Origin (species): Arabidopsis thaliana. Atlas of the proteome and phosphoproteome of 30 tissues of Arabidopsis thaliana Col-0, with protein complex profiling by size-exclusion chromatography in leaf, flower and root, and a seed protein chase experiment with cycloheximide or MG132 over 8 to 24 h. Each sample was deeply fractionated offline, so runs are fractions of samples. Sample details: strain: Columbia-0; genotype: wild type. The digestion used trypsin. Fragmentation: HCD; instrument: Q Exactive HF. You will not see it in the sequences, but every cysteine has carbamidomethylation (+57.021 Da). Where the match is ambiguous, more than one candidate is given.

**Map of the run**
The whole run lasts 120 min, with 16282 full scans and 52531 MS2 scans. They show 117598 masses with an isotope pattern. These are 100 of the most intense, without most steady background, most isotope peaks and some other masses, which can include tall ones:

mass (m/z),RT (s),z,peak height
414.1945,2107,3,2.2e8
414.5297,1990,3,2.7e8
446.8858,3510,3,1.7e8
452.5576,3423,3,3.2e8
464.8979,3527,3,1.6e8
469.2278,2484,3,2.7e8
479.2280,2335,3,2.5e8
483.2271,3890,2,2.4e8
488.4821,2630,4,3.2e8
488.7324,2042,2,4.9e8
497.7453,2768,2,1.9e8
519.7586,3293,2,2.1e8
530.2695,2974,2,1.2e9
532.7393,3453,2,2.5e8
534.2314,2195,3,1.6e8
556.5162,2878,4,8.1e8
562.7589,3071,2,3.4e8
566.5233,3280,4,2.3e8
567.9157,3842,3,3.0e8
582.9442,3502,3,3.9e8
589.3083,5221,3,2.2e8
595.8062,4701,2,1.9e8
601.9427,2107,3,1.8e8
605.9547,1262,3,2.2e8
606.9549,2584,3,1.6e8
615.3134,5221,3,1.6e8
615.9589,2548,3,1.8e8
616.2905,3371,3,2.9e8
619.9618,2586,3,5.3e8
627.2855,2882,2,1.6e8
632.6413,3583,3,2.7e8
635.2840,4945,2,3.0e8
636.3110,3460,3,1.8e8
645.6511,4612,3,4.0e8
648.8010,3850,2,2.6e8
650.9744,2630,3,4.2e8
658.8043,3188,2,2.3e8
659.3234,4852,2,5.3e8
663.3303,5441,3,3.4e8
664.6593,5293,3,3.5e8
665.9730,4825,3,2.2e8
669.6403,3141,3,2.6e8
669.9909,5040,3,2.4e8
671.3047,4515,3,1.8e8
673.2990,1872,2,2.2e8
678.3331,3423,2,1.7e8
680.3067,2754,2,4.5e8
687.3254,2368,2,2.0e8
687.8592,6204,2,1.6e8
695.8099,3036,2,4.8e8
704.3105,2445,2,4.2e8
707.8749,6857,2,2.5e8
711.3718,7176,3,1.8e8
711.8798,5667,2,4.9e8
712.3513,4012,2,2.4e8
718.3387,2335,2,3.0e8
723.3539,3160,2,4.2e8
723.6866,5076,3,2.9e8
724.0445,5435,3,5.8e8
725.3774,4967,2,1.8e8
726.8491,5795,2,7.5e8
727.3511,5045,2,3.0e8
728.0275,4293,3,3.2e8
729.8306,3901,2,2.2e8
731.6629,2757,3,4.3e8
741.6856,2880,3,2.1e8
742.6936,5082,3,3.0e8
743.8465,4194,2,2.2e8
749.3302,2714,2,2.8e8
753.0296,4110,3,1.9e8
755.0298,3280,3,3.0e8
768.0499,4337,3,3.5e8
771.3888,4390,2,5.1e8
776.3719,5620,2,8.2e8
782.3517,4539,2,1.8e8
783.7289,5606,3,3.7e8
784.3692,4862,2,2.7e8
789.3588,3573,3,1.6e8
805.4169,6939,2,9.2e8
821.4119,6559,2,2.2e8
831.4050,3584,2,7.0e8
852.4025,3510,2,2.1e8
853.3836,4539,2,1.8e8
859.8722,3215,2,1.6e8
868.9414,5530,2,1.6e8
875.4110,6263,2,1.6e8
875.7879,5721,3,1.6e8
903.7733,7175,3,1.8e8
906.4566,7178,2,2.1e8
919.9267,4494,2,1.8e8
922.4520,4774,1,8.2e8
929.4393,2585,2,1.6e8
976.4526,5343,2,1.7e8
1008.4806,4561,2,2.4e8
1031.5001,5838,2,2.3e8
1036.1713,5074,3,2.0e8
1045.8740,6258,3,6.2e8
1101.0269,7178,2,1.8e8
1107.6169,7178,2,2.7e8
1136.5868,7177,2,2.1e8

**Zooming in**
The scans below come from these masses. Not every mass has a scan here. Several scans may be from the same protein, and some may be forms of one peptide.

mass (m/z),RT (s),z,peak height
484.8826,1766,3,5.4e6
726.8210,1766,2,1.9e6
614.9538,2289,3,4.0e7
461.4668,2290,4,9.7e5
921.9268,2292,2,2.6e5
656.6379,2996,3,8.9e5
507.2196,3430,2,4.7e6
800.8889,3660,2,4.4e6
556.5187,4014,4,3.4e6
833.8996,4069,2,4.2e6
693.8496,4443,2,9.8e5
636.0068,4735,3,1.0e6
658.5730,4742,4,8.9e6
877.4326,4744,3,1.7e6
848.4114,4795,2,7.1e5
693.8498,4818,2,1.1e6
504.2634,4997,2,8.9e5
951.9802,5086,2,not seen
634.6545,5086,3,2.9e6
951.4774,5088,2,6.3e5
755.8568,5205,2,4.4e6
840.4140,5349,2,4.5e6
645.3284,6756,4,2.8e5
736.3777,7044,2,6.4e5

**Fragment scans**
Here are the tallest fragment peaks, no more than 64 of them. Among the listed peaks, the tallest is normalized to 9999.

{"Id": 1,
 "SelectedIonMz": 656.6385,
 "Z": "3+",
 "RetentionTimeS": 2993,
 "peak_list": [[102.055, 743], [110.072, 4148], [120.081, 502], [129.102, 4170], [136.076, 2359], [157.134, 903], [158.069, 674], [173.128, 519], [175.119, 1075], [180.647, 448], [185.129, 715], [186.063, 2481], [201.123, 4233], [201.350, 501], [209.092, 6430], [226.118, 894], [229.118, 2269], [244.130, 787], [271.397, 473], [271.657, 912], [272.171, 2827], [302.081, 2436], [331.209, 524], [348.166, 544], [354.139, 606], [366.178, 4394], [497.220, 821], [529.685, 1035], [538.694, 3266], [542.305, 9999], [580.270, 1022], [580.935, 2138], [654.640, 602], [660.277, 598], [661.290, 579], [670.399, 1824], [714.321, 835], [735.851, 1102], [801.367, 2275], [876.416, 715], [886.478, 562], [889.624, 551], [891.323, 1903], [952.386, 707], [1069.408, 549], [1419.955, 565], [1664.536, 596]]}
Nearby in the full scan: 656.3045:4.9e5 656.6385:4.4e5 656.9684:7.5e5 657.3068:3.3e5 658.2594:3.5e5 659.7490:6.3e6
Annotated peaks: 175.119 y1 +R, 542.305 y5, 271.657 y5 2+, 670.399 y6 +K, 886.478 y8 +TD, 735.851 y12 2+, 801.367 y13 2+ +M, 580.270 y14 3+ +H, 229.118 b2 +DI, 366.178 b3 +H, 497.220 b4 +M, 660.277 b5 +Y, 952.386 b7 +YE, 348.166 b3-H2O, 201.123 a2, 244.130 internal-DK, 102.055 imm. E, 110.072 imm. H, 136.076 imm. Y
Peptide matches:
1. DIHMYYEETDKPAQAR picked at isotope +1 - 99%
Protein: Phospholipid-transporting ATPase 10 (ALA10, Q9LI83)

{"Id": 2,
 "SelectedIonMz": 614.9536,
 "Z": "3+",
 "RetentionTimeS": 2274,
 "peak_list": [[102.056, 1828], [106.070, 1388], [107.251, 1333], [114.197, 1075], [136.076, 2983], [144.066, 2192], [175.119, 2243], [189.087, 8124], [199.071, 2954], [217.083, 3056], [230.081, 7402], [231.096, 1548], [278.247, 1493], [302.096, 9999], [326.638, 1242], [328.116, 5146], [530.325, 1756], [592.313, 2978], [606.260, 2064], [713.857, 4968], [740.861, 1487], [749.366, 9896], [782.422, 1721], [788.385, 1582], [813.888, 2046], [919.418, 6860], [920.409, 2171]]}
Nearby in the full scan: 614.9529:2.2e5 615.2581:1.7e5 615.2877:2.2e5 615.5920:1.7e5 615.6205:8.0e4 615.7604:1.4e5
Annotated peaks: 175.119 y1 +R, 530.325 y4 +LLE, 782.422 y6 +HD, 592.313 y10 2+, 713.857 y12 2+ +NE, 749.366 y13 2+ +A, 813.888 y14 2+ +E, 217.083 b2 +DT, 740.861 y13-NH3 2+, 199.071 b2-H2O, 328.116 b3-H2O, 189.087 a2, 231.096 internal-TE, 102.056 imm. E
Peptide matches:
1. DTEANESADKHDLLER - 90%
Protein: tRNA (guanine(9)-N(1))-methyltransferase (AXX17_At5g46180, A0A178UF69)

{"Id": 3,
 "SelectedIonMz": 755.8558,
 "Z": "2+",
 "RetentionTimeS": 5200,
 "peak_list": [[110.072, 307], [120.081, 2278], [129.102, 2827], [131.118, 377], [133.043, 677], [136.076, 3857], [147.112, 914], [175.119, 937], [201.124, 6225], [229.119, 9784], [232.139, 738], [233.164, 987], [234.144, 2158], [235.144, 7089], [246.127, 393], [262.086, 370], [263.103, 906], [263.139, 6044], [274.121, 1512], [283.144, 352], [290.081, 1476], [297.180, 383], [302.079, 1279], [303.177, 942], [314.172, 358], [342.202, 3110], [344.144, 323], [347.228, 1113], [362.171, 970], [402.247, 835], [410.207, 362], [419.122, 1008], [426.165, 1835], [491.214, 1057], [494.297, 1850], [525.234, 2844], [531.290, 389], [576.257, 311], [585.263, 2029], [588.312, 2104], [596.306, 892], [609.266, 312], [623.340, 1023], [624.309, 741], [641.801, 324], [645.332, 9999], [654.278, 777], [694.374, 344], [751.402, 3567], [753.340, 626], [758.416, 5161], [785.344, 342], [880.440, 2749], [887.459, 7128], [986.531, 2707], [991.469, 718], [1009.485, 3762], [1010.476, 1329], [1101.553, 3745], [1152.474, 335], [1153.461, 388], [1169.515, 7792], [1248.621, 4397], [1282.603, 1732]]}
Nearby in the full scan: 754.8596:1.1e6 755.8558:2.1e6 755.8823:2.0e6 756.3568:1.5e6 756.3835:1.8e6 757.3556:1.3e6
Annotated peaks: 147.112 y1 +K, 234.144 y2 +S, 347.228 y3 +L, 494.297 y4 +F, 623.340 y5 +E, 694.374 y6 +A, 751.402 y7 +G, 880.440 y8 +E, 1009.485 y9 +E, 1169.515 y10 +C, 585.263 y10 2+, 1282.603 y11 +I, 641.801 y11 2+, 229.119 b2 +DL, 342.202 b3 +I, 129.102 y1-H2O, 991.469 y9-H2O, 1152.474 y10-NH3, 576.257 y10-H2O 2+, 201.124 a2, 419.122 internal-CEE, 120.081 imm. F, 133.043 imm. C(cam)
Peptide matches:
1. DLICEEGAEFLSK - 99%
Protein: ATP-dependent helicase BRM (BRM, Q6EVK6)
Probably co-isolated: VYFDVEIGGEVAGR [z=2] - 175.119 y1, 232.139 y2, 263.139 b2, 303.177 y3, 402.247 y4, 410.207 b3, 525.234 b4, 531.290 y5, 588.312 y6, 645.332 y7, 753.340 b6, 758.416 y8, 887.459 y9, 986.531 y10, 1101.553 y11, 1248.621 y12

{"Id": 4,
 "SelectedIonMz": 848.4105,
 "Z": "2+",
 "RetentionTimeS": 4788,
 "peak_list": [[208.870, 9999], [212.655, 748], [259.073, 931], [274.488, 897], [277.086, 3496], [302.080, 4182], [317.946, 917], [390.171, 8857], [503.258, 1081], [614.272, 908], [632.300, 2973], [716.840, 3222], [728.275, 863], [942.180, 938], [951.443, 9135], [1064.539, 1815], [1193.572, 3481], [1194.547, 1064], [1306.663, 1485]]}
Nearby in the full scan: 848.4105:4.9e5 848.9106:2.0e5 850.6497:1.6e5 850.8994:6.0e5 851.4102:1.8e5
Annotated peaks: 951.443 y8, 1064.539 y9 +L, 1193.572 y10 +E, 1306.663 y11 +I, 277.086 b2 +M[Oxidation]E, 390.171 b3 +L, 503.258 b4 +I, 632.300 b5 +E, 259.073 b2-H2O
Peptide matches:
1. M[Oxidation]ELIELPGYTQEEK - 90%
Protein: Lon protease homolog 2, peroxisomal (LON2, O64948)

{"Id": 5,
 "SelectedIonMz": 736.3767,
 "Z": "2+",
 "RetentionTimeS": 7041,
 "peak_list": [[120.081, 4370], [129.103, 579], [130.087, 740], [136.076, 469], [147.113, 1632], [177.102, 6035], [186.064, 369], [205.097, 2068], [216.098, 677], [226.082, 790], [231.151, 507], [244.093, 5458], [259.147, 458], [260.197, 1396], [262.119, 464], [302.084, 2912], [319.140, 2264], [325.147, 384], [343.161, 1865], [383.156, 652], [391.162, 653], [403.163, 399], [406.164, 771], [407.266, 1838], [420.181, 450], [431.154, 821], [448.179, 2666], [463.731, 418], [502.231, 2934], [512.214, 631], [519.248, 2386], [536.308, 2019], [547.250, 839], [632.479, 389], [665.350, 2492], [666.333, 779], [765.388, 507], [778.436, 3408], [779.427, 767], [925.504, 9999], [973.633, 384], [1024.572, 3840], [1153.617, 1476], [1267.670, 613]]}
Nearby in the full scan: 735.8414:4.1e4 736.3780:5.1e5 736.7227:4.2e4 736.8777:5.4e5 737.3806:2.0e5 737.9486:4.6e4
Annotated peaks: 147.113 y1 +K, 260.197 y2 +L, 407.266 y3 +F, 536.308 y4 +E, 665.350 y5 +E, 778.436 y6 +I, 925.504 y7 +F, 1024.572 y8 +V, 1153.617 y9 +E, 205.097 b2 +GF, 319.140 b3 +N, 448.179 b4 +E, 547.250 b5 +V, 129.103 y1-H2O, 130.087 y1-NH3, 431.154 b4-NH3, 177.102 a2, 216.098 internal-NE-CO, 226.082 internal-NE-H2O, 244.093 internal-NE, 262.119 internal-FN, 343.161 internal-NEV, 391.162 internal-FNE, 406.164 internal-EEF, 519.248 internal-FIEE, 120.081 imm. F
Peptide matches:
1. GFNEVFIEEFLK - 99%
Protein: Uncharacterized protein (At1g33030, A0A178WB86)

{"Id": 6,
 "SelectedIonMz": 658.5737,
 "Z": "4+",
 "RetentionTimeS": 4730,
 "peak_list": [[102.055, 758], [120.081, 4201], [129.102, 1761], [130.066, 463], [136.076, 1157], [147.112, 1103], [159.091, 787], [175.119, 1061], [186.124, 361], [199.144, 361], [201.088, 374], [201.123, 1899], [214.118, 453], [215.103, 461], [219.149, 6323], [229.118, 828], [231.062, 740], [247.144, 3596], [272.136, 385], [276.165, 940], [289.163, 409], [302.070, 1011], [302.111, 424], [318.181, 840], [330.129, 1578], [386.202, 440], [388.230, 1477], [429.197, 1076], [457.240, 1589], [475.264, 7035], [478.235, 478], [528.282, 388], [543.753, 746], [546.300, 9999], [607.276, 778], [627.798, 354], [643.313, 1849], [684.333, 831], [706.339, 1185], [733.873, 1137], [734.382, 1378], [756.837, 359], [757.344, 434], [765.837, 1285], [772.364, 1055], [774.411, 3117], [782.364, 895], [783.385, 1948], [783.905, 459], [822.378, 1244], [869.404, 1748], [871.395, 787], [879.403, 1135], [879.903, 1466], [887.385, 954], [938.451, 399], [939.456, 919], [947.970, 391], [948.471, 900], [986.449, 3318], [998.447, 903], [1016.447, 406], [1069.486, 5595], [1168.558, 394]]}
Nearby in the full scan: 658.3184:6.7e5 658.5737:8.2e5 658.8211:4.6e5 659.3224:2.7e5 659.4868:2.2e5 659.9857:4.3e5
Annotated peaks: 175.119 y1 +R, 289.163 y2 +N, 388.230 y3 +V, 475.264 y4 +S, 546.300 y5 +A, 774.411 y7 +DI, 186.124 b2 +KG, 386.202 b4 +EA, 457.240 b5 +A, 643.313 b6 +W, 772.364 b7 +E, 887.385 b8 +D, 765.837 b13 2+, 822.378 b14 2+ +I, 879.403 b15 2+ +N, 986.449 b17 2+ +VD, 272.136 y2-NH3, 756.837 b13-H2O 2+, 201.088 internal-EA, 201.123 internal-DI-CO, 214.118 internal-NV, 215.103 internal-VD, 229.118 internal-DI, 102.055 imm. E, 159.091 imm. W, 757.344 b13-H2O 2+ 13C, 879.903 b15 2+ 13C
Peptide matches:
1. KGEAAWEDEEEKQINVDIASVNR picked at isotope +1 - 99%
Protein: U3 small nucleolar RNA-associated protein 18 homolog (At5g14050, Q9FMU5)

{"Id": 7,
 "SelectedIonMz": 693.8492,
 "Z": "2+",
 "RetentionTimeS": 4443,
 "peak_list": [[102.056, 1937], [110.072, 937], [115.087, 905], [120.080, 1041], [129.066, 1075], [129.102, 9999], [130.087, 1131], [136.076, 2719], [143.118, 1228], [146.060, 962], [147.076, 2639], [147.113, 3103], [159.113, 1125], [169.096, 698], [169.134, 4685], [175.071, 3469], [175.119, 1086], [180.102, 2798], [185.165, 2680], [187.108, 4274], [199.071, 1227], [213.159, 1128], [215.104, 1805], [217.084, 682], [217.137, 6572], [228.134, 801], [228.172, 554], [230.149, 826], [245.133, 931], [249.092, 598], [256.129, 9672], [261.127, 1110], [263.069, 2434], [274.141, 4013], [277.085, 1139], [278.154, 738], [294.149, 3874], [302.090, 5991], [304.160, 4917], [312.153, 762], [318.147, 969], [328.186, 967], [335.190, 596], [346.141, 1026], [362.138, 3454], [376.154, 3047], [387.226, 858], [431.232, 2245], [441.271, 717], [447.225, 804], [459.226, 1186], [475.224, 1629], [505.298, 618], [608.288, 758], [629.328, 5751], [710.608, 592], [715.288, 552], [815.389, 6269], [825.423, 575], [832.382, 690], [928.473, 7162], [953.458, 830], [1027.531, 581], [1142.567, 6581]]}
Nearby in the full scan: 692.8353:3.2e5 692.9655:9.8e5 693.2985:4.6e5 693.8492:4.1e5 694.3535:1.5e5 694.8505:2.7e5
Annotated peaks: 175.119 y1 +R, 304.160 y2 +E, 815.389 y7, 928.473 y8 +L, 1027.531 y9 +V, 1142.567 y10 +N[Deamidated], 245.133 b2 +IM, 459.226 b4 +N[Deamidated]V, 629.328 b6 +LG, 217.137 a2, 431.232 a4, 328.186 internal-N[Deamidated]VL, 346.141 internal-MN[Deamidated]V, 102.056 imm. E
Peptide matches:
1. IMN[Deamidated]VLGEPIDER - 99%
Protein: ATP synthase subunit beta-1, mitochondrial (At5g08670, P83483) (or a close relative)

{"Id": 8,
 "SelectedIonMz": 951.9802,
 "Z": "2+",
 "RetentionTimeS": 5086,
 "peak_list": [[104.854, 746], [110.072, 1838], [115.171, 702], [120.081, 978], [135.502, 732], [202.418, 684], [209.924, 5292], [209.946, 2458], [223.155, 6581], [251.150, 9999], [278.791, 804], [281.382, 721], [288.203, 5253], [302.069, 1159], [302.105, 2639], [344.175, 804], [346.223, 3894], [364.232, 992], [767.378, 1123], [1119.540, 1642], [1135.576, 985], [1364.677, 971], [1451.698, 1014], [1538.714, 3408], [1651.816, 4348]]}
Annotated peaks: 288.203 y2 +LR, 1135.576 y9, 1364.677 y12 +GGD, 1451.698 y13 +S, 1538.714 y14 +S, 1651.816 y15 +L, 251.150 b2 +HL, 364.232 b3 +L, 767.378 b8, 346.223 b3-H2O, 223.155 a2, 110.072 imm. H
Peptide matches:
1. HLLSSGGDGQVYVWDLR picked at isotope +1 - 90%
Protein: U3 small nucleolar RNA-associated protein 18 homolog (At5g14050, Q9FMU5)

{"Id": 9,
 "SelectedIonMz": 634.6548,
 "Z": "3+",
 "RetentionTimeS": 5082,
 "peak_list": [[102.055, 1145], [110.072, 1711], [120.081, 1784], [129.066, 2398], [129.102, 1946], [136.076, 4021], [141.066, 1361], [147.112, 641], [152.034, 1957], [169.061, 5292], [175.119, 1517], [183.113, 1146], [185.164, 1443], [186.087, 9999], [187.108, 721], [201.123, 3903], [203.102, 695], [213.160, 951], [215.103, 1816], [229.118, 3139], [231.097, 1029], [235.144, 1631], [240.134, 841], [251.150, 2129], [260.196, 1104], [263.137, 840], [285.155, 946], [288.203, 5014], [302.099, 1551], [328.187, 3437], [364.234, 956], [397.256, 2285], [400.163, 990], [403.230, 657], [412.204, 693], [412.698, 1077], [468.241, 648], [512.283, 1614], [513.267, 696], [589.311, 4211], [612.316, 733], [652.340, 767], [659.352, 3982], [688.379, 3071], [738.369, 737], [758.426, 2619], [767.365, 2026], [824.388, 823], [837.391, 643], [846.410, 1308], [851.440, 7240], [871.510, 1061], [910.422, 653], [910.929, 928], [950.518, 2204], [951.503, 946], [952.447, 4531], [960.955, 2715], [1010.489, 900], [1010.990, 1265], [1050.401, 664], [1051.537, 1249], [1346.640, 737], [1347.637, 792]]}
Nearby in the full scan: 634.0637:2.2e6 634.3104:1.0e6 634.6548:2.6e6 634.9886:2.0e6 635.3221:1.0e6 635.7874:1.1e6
Annotated peaks: 175.119 y1 +R, 288.203 y2 +L, 403.230 y3 +D, 589.311 y4 +W, 688.379 y5 +V, 851.440 y6 +Y, 950.518 y7 +V, 251.150 b2 +HL, 364.234 b3 +L, 652.340 b7, 767.365 b8 +D, 824.388 b9 +G, 412.698 b9 2+, 952.447 b10 +Q, 1346.640 y12-H2O, 1347.637 y12-NH3, 285.155 internal-GQV, 110.072 imm. H, 136.076 imm. Y
Peptide matches:
1. HLLSSGGDGQVYVWDLR - 99%
Protein: U3 small nucleolar RNA-associated protein 18 homolog (At5g14050, Q9FMU5)

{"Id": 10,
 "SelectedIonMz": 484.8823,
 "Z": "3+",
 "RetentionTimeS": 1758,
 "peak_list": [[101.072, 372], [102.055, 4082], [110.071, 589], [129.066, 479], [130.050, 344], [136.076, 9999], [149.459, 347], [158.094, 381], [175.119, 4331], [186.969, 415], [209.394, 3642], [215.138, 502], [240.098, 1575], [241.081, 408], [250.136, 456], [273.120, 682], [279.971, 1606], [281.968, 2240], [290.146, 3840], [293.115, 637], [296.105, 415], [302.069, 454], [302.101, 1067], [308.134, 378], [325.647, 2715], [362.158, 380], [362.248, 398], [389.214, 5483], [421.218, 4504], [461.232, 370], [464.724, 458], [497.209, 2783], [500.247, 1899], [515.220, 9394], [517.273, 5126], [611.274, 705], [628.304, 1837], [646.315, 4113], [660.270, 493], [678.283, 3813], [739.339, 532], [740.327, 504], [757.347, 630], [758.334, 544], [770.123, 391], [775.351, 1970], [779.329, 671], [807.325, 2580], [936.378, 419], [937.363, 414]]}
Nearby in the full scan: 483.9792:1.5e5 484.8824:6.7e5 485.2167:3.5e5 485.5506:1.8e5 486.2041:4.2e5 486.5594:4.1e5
Annotated peaks: 175.119 y1 +R, 290.146 y2 +D, 389.214 y3 +V, 517.273 y4 +Q, 646.315 y5 +E, 775.351 y6 +E, 515.220 b4, 678.283 b5 +Y, 807.325 b6 +E, 158.094 y1-NH3, 273.120 y2-NH3, 500.247 y4-NH3, 250.136 y4-H2O 2+, 628.304 y5-H2O, 757.347 y6-H2O, 758.334 y6-NH3, 497.209 b4-H2O, 660.270 b5-H2O, 102.055 a1, 779.329 a6, 293.115 internal-YE, 101.072 imm. Q, 136.076 imm. Y
Peptide matches:
1. ERNDYEEQVDR - 99%
Protein: Phosphatidylinositol 4-kinase alpha 1 (PI4KA1, Q9SXA1)

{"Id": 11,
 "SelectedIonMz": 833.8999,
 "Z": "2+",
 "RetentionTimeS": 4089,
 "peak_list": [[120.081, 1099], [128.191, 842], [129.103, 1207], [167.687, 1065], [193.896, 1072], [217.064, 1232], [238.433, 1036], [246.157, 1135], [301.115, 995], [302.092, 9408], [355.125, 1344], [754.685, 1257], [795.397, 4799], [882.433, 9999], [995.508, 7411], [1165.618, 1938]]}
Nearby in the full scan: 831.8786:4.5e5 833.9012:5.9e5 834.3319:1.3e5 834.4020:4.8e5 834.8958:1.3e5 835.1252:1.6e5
Annotated peaks: 246.157 y2 +AR, 795.397 y7, 882.433 y8 +S, 995.508 y9 +I, 1165.618 y11 +GL, 355.125 b3-H2O, 301.115 internal-NEG
Peptide matches:
1. EENEGLISGSEYIAR - 90%
Protein: U3 small nucleolar RNA-associated protein 18 homolog (At5g14050, Q9FMU5)

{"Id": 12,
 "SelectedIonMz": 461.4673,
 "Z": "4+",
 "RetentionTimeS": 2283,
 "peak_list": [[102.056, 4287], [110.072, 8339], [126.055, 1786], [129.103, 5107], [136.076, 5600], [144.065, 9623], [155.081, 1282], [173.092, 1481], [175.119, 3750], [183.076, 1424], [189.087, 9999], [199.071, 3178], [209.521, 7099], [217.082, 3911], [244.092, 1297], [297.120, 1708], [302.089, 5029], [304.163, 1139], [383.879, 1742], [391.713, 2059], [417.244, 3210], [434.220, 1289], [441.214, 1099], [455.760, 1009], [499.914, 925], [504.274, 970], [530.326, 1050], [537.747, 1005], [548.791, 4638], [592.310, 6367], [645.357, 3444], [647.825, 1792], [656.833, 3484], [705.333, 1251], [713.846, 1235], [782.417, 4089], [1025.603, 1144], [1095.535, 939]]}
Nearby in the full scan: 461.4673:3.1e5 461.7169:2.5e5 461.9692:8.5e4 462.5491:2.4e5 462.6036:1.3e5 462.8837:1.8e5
Same neutral mass as scan 2, in a different charge state and at about the same time. Shared peaks include scan 2's b2, y1, y4, y6, y10 2+ and y12 2+.
Annotated peaks: 175.119 y1 +R, 304.163 y2 +E, 417.244 y3 +L, 530.326 y4 +L, 645.357 y5 +D, 782.417 y6 +H, 391.713 y6 2+, 455.760 y7 2+ +K, 548.791 y9 2+ +AD, 592.310 y10 2+ +S, 656.833 y11 2+ +E, 713.846 y12 2+ +N, 499.914 y13 3+ +A, 217.082 b2 +DT, 504.274 y8-H2O 2+, 647.825 y11-H2O 2+, 705.333 y12-NH3 2+, 199.071 b2-H2O, 189.087 a2, 244.092 internal-NE, 102.056 imm. E, 110.072 imm. H
Peptide matches:
1. DTEANESADKHDLLER - 99%
Protein: tRNA (guanine(9)-N(1))-methyltransferase (AXX17_At5g46180, A0A178UF69)

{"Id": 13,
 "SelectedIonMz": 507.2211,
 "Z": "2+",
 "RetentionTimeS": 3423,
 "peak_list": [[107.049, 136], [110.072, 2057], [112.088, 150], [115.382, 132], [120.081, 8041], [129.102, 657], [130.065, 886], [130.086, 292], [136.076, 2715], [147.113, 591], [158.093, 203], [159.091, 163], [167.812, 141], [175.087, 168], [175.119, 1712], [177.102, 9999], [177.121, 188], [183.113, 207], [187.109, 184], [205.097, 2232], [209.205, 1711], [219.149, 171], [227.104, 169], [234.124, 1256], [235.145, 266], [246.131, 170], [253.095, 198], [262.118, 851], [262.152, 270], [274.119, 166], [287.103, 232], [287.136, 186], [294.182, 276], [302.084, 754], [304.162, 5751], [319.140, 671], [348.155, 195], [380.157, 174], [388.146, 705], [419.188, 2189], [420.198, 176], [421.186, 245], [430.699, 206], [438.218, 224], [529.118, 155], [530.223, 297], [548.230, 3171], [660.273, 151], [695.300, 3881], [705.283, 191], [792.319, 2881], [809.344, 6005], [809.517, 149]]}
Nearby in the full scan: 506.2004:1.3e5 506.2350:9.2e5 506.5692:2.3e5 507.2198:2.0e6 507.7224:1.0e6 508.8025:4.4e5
Annotated peaks: 175.119 y1 +R, 304.162 y2 +E, 419.188 y3 +D, 548.230 y4 +E, 695.300 y5 +F, 348.155 y5 2+, 809.344 y6 +N, 205.097 b2 +GF, 319.140 b3 +N, 158.093 y1-NH3, 287.136 y2-NH3, 530.223 y4-H2O, 792.319 y6-NH3, 177.102 a2, 234.124 internal-FN-CO, 262.118 internal-FN, 112.088 imm. R-NH3, 120.081 imm. F
Peptide matches:
1. GFNFEDER - 99%
Protein: Phospholipid-transporting ATPase 10 (ALA10, Q9LI83)

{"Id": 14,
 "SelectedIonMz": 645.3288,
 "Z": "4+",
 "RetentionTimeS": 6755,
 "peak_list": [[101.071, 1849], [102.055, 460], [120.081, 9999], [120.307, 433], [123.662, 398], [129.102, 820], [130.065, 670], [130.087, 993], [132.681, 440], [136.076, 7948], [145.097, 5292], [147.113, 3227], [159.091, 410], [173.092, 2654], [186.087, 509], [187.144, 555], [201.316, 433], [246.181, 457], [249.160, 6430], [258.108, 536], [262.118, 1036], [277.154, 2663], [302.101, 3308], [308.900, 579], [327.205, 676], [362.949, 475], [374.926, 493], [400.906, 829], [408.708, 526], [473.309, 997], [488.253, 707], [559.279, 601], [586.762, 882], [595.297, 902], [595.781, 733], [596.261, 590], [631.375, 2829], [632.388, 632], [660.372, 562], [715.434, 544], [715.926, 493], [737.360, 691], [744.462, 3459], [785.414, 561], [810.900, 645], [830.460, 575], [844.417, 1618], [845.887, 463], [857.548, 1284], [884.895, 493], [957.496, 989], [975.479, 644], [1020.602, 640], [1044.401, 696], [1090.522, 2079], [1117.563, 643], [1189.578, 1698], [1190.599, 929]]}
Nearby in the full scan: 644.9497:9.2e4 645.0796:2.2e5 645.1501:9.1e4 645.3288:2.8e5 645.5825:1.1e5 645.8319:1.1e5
Annotated peaks: 147.113 y1 +K, 660.372 y5, 975.479 y7 +WE, 488.253 y7 2+, 1090.522 y8 +D, 1189.578 y9 +V, 595.297 y9 2+, 737.360 y12 2+ +NAV, 810.900 y13 2+ +F, 173.092 b2 +TA, 844.417 b8, 957.496 b9 +L, 129.102 y1-H2O, 130.087 y1-NH3, 145.097 a2, 102.055 imm. E, 120.081 imm. F, 159.091 imm. W
Peptide matches:
1. TASVDRDVLFNAVVDWEDEIRK picked at isotope +1 - 90%
Protein: Uncharacterized protein (AXX17_At3g41190, A0A178VHX8)

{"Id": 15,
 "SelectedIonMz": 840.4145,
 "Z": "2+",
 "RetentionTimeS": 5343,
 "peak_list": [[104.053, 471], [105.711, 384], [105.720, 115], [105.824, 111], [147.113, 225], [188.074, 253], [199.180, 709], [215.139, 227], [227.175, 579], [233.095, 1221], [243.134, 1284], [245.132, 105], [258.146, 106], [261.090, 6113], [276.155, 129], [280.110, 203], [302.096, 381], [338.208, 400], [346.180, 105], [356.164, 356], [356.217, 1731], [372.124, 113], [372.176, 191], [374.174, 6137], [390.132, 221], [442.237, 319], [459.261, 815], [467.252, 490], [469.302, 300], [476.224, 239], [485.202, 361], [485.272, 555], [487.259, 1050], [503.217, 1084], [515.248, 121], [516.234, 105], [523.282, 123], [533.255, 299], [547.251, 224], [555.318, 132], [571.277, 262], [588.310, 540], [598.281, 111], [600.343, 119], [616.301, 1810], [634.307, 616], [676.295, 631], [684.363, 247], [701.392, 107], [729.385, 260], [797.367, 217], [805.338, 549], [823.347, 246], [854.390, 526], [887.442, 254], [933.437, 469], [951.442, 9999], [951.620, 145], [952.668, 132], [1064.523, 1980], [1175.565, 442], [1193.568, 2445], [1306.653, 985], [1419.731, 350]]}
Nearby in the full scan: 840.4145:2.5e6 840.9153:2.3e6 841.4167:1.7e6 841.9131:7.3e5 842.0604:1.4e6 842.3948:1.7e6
Against scan 4, the neutral mass is about 15.99 Da lighter. Shared peaks include that scan's y8, y9, y10 and y11. Moved by the same mass: that scan's b2 to 261.090, b3 to 374.174, b4 to 487.259, b5 to 616.301.
Annotated peaks: 147.113 y1 +K, 276.155 y2 +E, 533.255 y4 +QE, 634.307 y5 +T, 797.367 y6 +Y, 854.390 y7 +G, 951.442 y8 +P, 476.224 y8 2+, 1064.523 y9 +L, 1193.568 y10 +E, 1306.653 y11 +I, 1419.731 y12 +L, 261.090 b2 +ME, 374.174 b3 +L, 487.259 b4 +I, 616.301 b5 +E, 729.385 b6 +L, 258.146 y2-H2O, 515.248 y4-H2O, 516.234 y4-NH3, 933.437 y8-H2O, 1175.565 y10-H2O, 356.164 b3-H2O, 233.095 a2, 346.180 a3, 459.261 a4, 588.310 a5, 701.392 a6, 199.180 internal-LI-CO, 215.139 internal-EL-CO, 227.175 internal-LI, 243.134 internal-EL, 338.208 internal-ELI-H2O, 356.217 internal-ELI, 469.302 internal-LIEL, 547.251 internal-PGYTQ, 676.295 internal-PGYTQE, 104.053 imm. M
Peptide matches:
1. MELIELPGYTQEEK - 99%
Protein: Lon protease homolog 2, peroxisomal (LON2, O64948)

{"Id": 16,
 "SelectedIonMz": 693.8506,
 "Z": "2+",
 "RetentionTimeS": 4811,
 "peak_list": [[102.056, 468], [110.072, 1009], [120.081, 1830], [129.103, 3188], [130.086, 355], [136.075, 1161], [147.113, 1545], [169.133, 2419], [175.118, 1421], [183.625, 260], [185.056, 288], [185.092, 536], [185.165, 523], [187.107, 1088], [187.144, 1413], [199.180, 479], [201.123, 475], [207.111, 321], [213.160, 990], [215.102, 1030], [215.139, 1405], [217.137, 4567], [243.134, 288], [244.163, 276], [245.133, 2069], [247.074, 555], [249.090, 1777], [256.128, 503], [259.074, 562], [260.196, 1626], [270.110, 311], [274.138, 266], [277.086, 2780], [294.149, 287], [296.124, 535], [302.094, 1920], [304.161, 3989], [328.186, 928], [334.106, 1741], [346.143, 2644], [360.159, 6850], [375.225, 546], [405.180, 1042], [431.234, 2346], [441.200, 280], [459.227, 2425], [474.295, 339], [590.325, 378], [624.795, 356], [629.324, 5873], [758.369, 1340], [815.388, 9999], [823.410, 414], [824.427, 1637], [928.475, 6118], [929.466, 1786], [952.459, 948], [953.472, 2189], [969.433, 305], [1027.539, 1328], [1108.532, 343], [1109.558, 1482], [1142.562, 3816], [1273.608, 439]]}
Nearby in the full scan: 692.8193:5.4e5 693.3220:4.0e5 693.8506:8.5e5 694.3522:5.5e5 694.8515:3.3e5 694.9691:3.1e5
Same precursor as scan 7, but 6 min later. Recurring here: that scan's b4, b6, y1, y2, y7, y8, y9 and y10.
Annotated peaks: 175.118 y1 +R, 304.161 y2 +E, 815.388 y7, 928.475 y8 +L, 1027.539 y9 +V, 1142.562 y10 +N[Deamidated], 1273.608 y11 +M, 245.133 b2 +IM, 360.159 b3 +N[Deamidated], 459.227 b4 +V, 629.324 b6 +LG, 758.369 b7 +E, 217.137 a2, 431.234 a4, 185.165 internal-VL-CO, 187.107 internal-N[Deamidated]V-CO, 213.160 internal-VL, 215.102 internal-N[Deamidated]V, 247.074 internal-MN[Deamidated], 328.186 internal-N[Deamidated]VL, 346.143 internal-MN[Deamidated]V, 102.056 imm. E
Peptide matches:
1. IMN[Deamidated]VLGEPIDER - 99%
Protein: ATP synthase subunit beta-1, mitochondrial (At5g08670, P83483) (or a close relative)

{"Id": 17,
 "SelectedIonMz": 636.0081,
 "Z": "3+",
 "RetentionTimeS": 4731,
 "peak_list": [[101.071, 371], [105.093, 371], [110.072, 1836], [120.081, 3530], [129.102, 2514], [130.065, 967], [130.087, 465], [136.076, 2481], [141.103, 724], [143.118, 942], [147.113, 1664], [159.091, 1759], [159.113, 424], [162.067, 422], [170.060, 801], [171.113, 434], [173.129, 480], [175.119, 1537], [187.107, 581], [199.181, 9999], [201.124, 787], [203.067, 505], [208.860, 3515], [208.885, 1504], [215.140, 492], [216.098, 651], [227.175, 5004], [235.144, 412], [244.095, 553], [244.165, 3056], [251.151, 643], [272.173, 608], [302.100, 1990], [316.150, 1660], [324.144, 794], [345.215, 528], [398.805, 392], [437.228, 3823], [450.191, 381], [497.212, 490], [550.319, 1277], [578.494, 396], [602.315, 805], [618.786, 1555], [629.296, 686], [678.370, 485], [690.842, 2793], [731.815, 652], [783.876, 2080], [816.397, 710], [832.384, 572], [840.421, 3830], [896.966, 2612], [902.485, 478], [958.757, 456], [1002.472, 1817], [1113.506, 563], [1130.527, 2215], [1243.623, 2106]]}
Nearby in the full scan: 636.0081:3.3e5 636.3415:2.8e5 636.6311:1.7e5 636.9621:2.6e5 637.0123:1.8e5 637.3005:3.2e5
Annotated peaks: 147.113 y1 +K, 244.165 y2 +P, 345.215 y3 +T, 602.315 y5 +QE, 816.397 y7 +DV, 1002.472 y9 +GE, 1130.527 y10 +Q, 1243.623 y11 +L, 690.842 y12 2+ +H, 783.876 y13 2+ +W, 840.421 y14 2+ +I, 896.966 y15 2+ +L, 227.175 b2 +IL, 129.102 y1-H2O, 130.087 y1-NH3, 1113.506 y10-NH3, 199.181 a2, 251.151 internal-HL, 302.100 internal-GED, 324.144 internal-WH, 437.228 internal-IWH, 101.071 imm. Q, 110.072 imm. H, 159.091 imm. W
Peptide matches:
1. ILIWHLQGEDVQETPK - 99%
Protein: Phosphatidylinositol 4-kinase alpha 1 (PI4KA1, Q9SXA1)

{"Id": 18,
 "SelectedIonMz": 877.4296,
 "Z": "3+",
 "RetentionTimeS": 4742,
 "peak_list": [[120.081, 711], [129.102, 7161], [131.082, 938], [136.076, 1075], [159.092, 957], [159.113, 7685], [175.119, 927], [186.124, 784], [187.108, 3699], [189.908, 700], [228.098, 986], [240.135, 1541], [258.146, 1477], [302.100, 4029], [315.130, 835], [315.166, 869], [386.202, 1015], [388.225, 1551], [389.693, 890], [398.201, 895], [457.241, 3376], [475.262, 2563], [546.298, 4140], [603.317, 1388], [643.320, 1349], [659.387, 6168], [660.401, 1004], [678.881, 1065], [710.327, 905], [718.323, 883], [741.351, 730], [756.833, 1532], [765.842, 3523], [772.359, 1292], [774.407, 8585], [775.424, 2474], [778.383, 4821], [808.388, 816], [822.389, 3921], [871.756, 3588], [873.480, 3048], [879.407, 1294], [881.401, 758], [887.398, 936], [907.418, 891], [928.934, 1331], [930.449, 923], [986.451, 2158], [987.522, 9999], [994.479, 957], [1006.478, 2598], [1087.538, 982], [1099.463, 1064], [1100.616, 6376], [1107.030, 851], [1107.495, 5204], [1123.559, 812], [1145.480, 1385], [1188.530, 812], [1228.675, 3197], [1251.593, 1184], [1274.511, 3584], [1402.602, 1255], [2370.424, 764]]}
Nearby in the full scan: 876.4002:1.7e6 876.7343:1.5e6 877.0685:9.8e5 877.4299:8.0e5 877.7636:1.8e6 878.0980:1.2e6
Annotated peaks: 175.119 y1 +R, 388.225 y3 +VN, 475.262 y4 +S, 546.298 y5 +A, 659.387 y6 +I, 774.407 y7 +D, 873.480 y8 +V, 987.522 y9 +N, 1100.616 y10 +I, 1228.675 y11 +Q, 678.881 y12 2+ +K, 994.479 y17 2+, 1087.538 y18 2+ +W, 1251.593 y22 2+, 186.124 b2 +KG, 315.166 b3 +E, 386.202 b4 +A, 457.241 b5 +A, 643.320 b6 +W, 772.359 b7 +E, 887.398 b8 +D, 1145.480 b10 +EE, 1274.511 b11 +E, 1402.602 b12 +K, 765.842 b13 2+ +Q, 822.389 b14 2+ +I, 879.407 b15 2+ +N, 928.934 b16 2+ +V, 986.451 b17 2+ +D, 756.833 b13-H2O 2+, 871.756 p-NH3 3+, 159.113 internal-SV-CO, 187.108 internal-SV, 240.135 internal-EK-H2O, 258.146 internal-EK, 159.092 imm. W
Peptide matches:
1. KGEAAWEDEEEKQINVDIASVNR - 99%
Protein: U3 small nucleolar RNA-associated protein 18 homolog (At5g14050, Q9FMU5)

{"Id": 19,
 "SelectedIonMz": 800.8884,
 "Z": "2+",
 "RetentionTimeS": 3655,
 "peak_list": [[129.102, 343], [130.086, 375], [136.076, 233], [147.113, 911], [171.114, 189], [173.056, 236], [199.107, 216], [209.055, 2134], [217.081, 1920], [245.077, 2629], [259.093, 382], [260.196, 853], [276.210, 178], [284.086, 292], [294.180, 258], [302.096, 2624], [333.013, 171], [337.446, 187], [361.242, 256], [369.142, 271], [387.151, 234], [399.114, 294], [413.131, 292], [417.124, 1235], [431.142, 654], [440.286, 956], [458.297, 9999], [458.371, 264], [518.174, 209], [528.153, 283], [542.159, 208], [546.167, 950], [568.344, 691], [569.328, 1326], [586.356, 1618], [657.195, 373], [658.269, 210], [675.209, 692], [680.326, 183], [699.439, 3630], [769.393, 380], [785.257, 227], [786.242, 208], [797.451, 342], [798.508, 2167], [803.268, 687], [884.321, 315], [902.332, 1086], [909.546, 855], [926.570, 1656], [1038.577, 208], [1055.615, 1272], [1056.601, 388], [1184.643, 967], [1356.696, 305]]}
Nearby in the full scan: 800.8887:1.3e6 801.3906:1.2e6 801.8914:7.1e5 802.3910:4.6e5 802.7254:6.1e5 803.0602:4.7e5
Annotated peaks: 147.113 y1 +K, 260.196 y2 +I, 361.242 y3 +T, 458.297 y4 +P, 586.356 y5 +Q, 699.439 y6 +L, 798.508 y7 +V, 926.570 y8 +Q, 1055.615 y9 +E, 1184.643 y10 +E, 1356.696 y12 +GD, 245.077 b2 +DE, 302.096 b3 +G, 417.124 b4 +D, 546.167 b5 +E, 675.209 b6 +E, 803.268 b7 +Q, 902.332 b8 +V, 129.102 y1-H2O, 130.086 y1-NH3, 440.286 y4-H2O, 568.344 y5-H2O, 569.328 y5-NH3, 909.546 y8-NH3, 1038.577 y9-NH3, 284.086 b3-H2O, 399.114 b4-H2O, 528.153 b5-H2O, 657.195 b6-H2O, 785.257 b7-H2O, 786.242 b7-NH3, 884.321 b8-H2O, 217.081 a2, 518.174 a5, 171.114 internal-PT-CO, 173.056 internal-GD, 199.107 internal-PT, 259.093 internal-EE, 369.142 internal-EEQ-H2O, 387.151 internal-EEQ, 431.142 internal-EGDE
Peptide matches:
1. DEGDEEQVLQPTIK - 99%
Protein: ATP-dependent helicase BRM (BRM, Q6EVK6)

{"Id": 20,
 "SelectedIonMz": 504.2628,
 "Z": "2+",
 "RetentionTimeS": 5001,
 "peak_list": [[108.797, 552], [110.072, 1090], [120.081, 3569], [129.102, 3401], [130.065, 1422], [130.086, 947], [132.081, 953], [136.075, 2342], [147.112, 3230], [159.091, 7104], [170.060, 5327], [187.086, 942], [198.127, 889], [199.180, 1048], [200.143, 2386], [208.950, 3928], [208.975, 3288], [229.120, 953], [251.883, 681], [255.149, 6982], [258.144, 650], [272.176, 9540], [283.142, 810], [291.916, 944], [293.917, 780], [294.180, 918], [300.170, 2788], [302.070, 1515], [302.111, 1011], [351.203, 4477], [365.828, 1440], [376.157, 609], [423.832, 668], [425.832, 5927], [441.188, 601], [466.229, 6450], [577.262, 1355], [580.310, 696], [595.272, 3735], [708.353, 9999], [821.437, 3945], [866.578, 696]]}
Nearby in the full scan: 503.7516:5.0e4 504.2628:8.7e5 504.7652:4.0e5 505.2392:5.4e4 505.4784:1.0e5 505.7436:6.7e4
Annotated peaks: 147.112 y1 +K, 294.180 y2 +F, 351.203 y3 +G, 466.229 y4 +N[Deamidated], 595.272 y5 +E, 708.353 y6 +I, 821.437 y7 +L, 300.170 b2 +WL, 129.102 y1-H2O, 130.086 y1-NH3, 577.262 y5-H2O, 272.176 a2, 120.081 imm. F, 159.091 imm. W
Peptide matches:
1. WLIEN[Deamidated]GFK - 99%
Protein: NAD kinase 2, chloroplastic (NADK2, Q9C5W3)

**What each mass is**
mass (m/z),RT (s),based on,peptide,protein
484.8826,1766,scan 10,ERNDYEEQVDR,PI4KA1
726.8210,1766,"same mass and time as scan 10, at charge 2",ERNDYEEQVDR,PI4KA1
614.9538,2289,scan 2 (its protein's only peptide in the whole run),DTEANESADKHDLLER,tRNA (guanine(9)-N(1))-methyltransferase (A0A178UF69) (rests on one peptide)
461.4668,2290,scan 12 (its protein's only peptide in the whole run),DTEANESADKHDLLER,tRNA (guanine(9)-N(1))-methyltransferase (A0A178UF69) (rests on one peptide)
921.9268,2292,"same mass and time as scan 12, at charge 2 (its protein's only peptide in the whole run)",DTEANESADKHDLLER,tRNA (guanine(9)-N(1))-methyltransferase (A0A178UF69) (rests on one peptide)
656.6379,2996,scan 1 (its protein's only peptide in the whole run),DIHMYYEETDKPAQAR picked at isotope +1,ALA10 (rests on one peptide)
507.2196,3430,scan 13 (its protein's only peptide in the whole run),GFNFEDER,ALA10 (rests on one peptide)
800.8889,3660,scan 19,DEGDEEQVLQPTIK,BRM
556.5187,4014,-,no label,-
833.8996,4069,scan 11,EENEGLISGSEYIAR,At5g14050
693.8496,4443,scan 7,IMN[Deamidated]VLGEPIDER,At5g08670 (or a close relative)
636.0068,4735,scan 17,ILIWHLQGEDVQETPK,PI4KA1
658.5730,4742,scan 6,KGEAAWEDEEEKQINVDIASVNR picked at isotope +1,At5g14050
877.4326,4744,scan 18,KGEAAWEDEEEKQINVDIASVNR,At5g14050
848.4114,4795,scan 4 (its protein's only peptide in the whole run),M[Oxidation]ELIELPGYTQEEK,LON2 (rests on one peptide)
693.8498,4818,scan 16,IMN[Deamidated]VLGEPIDER,At5g08670 (or a close relative)
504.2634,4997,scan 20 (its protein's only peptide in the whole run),WLIEN[Deamidated]GFK,NADK2 (rests on one peptide)
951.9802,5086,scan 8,HLLSSGGDGQVYVWDLR picked at isotope +1,At5g14050
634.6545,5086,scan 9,HLLSSGGDGQVYVWDLR,At5g14050
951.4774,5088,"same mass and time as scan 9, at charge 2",HLLSSGGDGQVYVWDLR,At5g14050
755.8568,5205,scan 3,DLICEEGAEFLSK,BRM
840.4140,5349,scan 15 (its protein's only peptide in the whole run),MELIELPGYTQEEK,LON2 (rests on one peptide)
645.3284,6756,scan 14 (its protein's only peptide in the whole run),TASVDRDVLFNAVVDWEDEIRK picked at isotope +1,Uncharacterized protein (A0A178VHX8) (rests on one peptide)
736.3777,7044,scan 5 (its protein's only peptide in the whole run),GFNEVFIEEFLK,Uncharacterized protein (A0A178WB86) (rests on one peptide)

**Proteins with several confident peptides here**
- Scans 1 and 13: 2 peptides of Phospholipid-transporting ATPase 10 (ALA10, Q9LI83). These scans cover residues 398-413 and 490-497 of its 1202 residues.
- Scans 3 and 19: 2 peptides of ATP-dependent helicase BRM (BRM, Q6EVK6). These scans cover residues 687-699 and 1769-1782 of its 2193 residues.
- Scans 6, 8, 9, 11 and 18: 3 peptides of U3 small nucleolar RNA-associated protein 18 homolog (At5g14050, Q9FMU5). These scans cover residues 125-147, 154-168 and 388-404 of its 546 residues.
- Scans 10 and 17: 2 peptides of Phosphatidylinositol 4-kinase alpha 1 (PI4KA1, Q9SXA1). These scans cover residues 489-499 and 1628-1643 of its 2028 residues.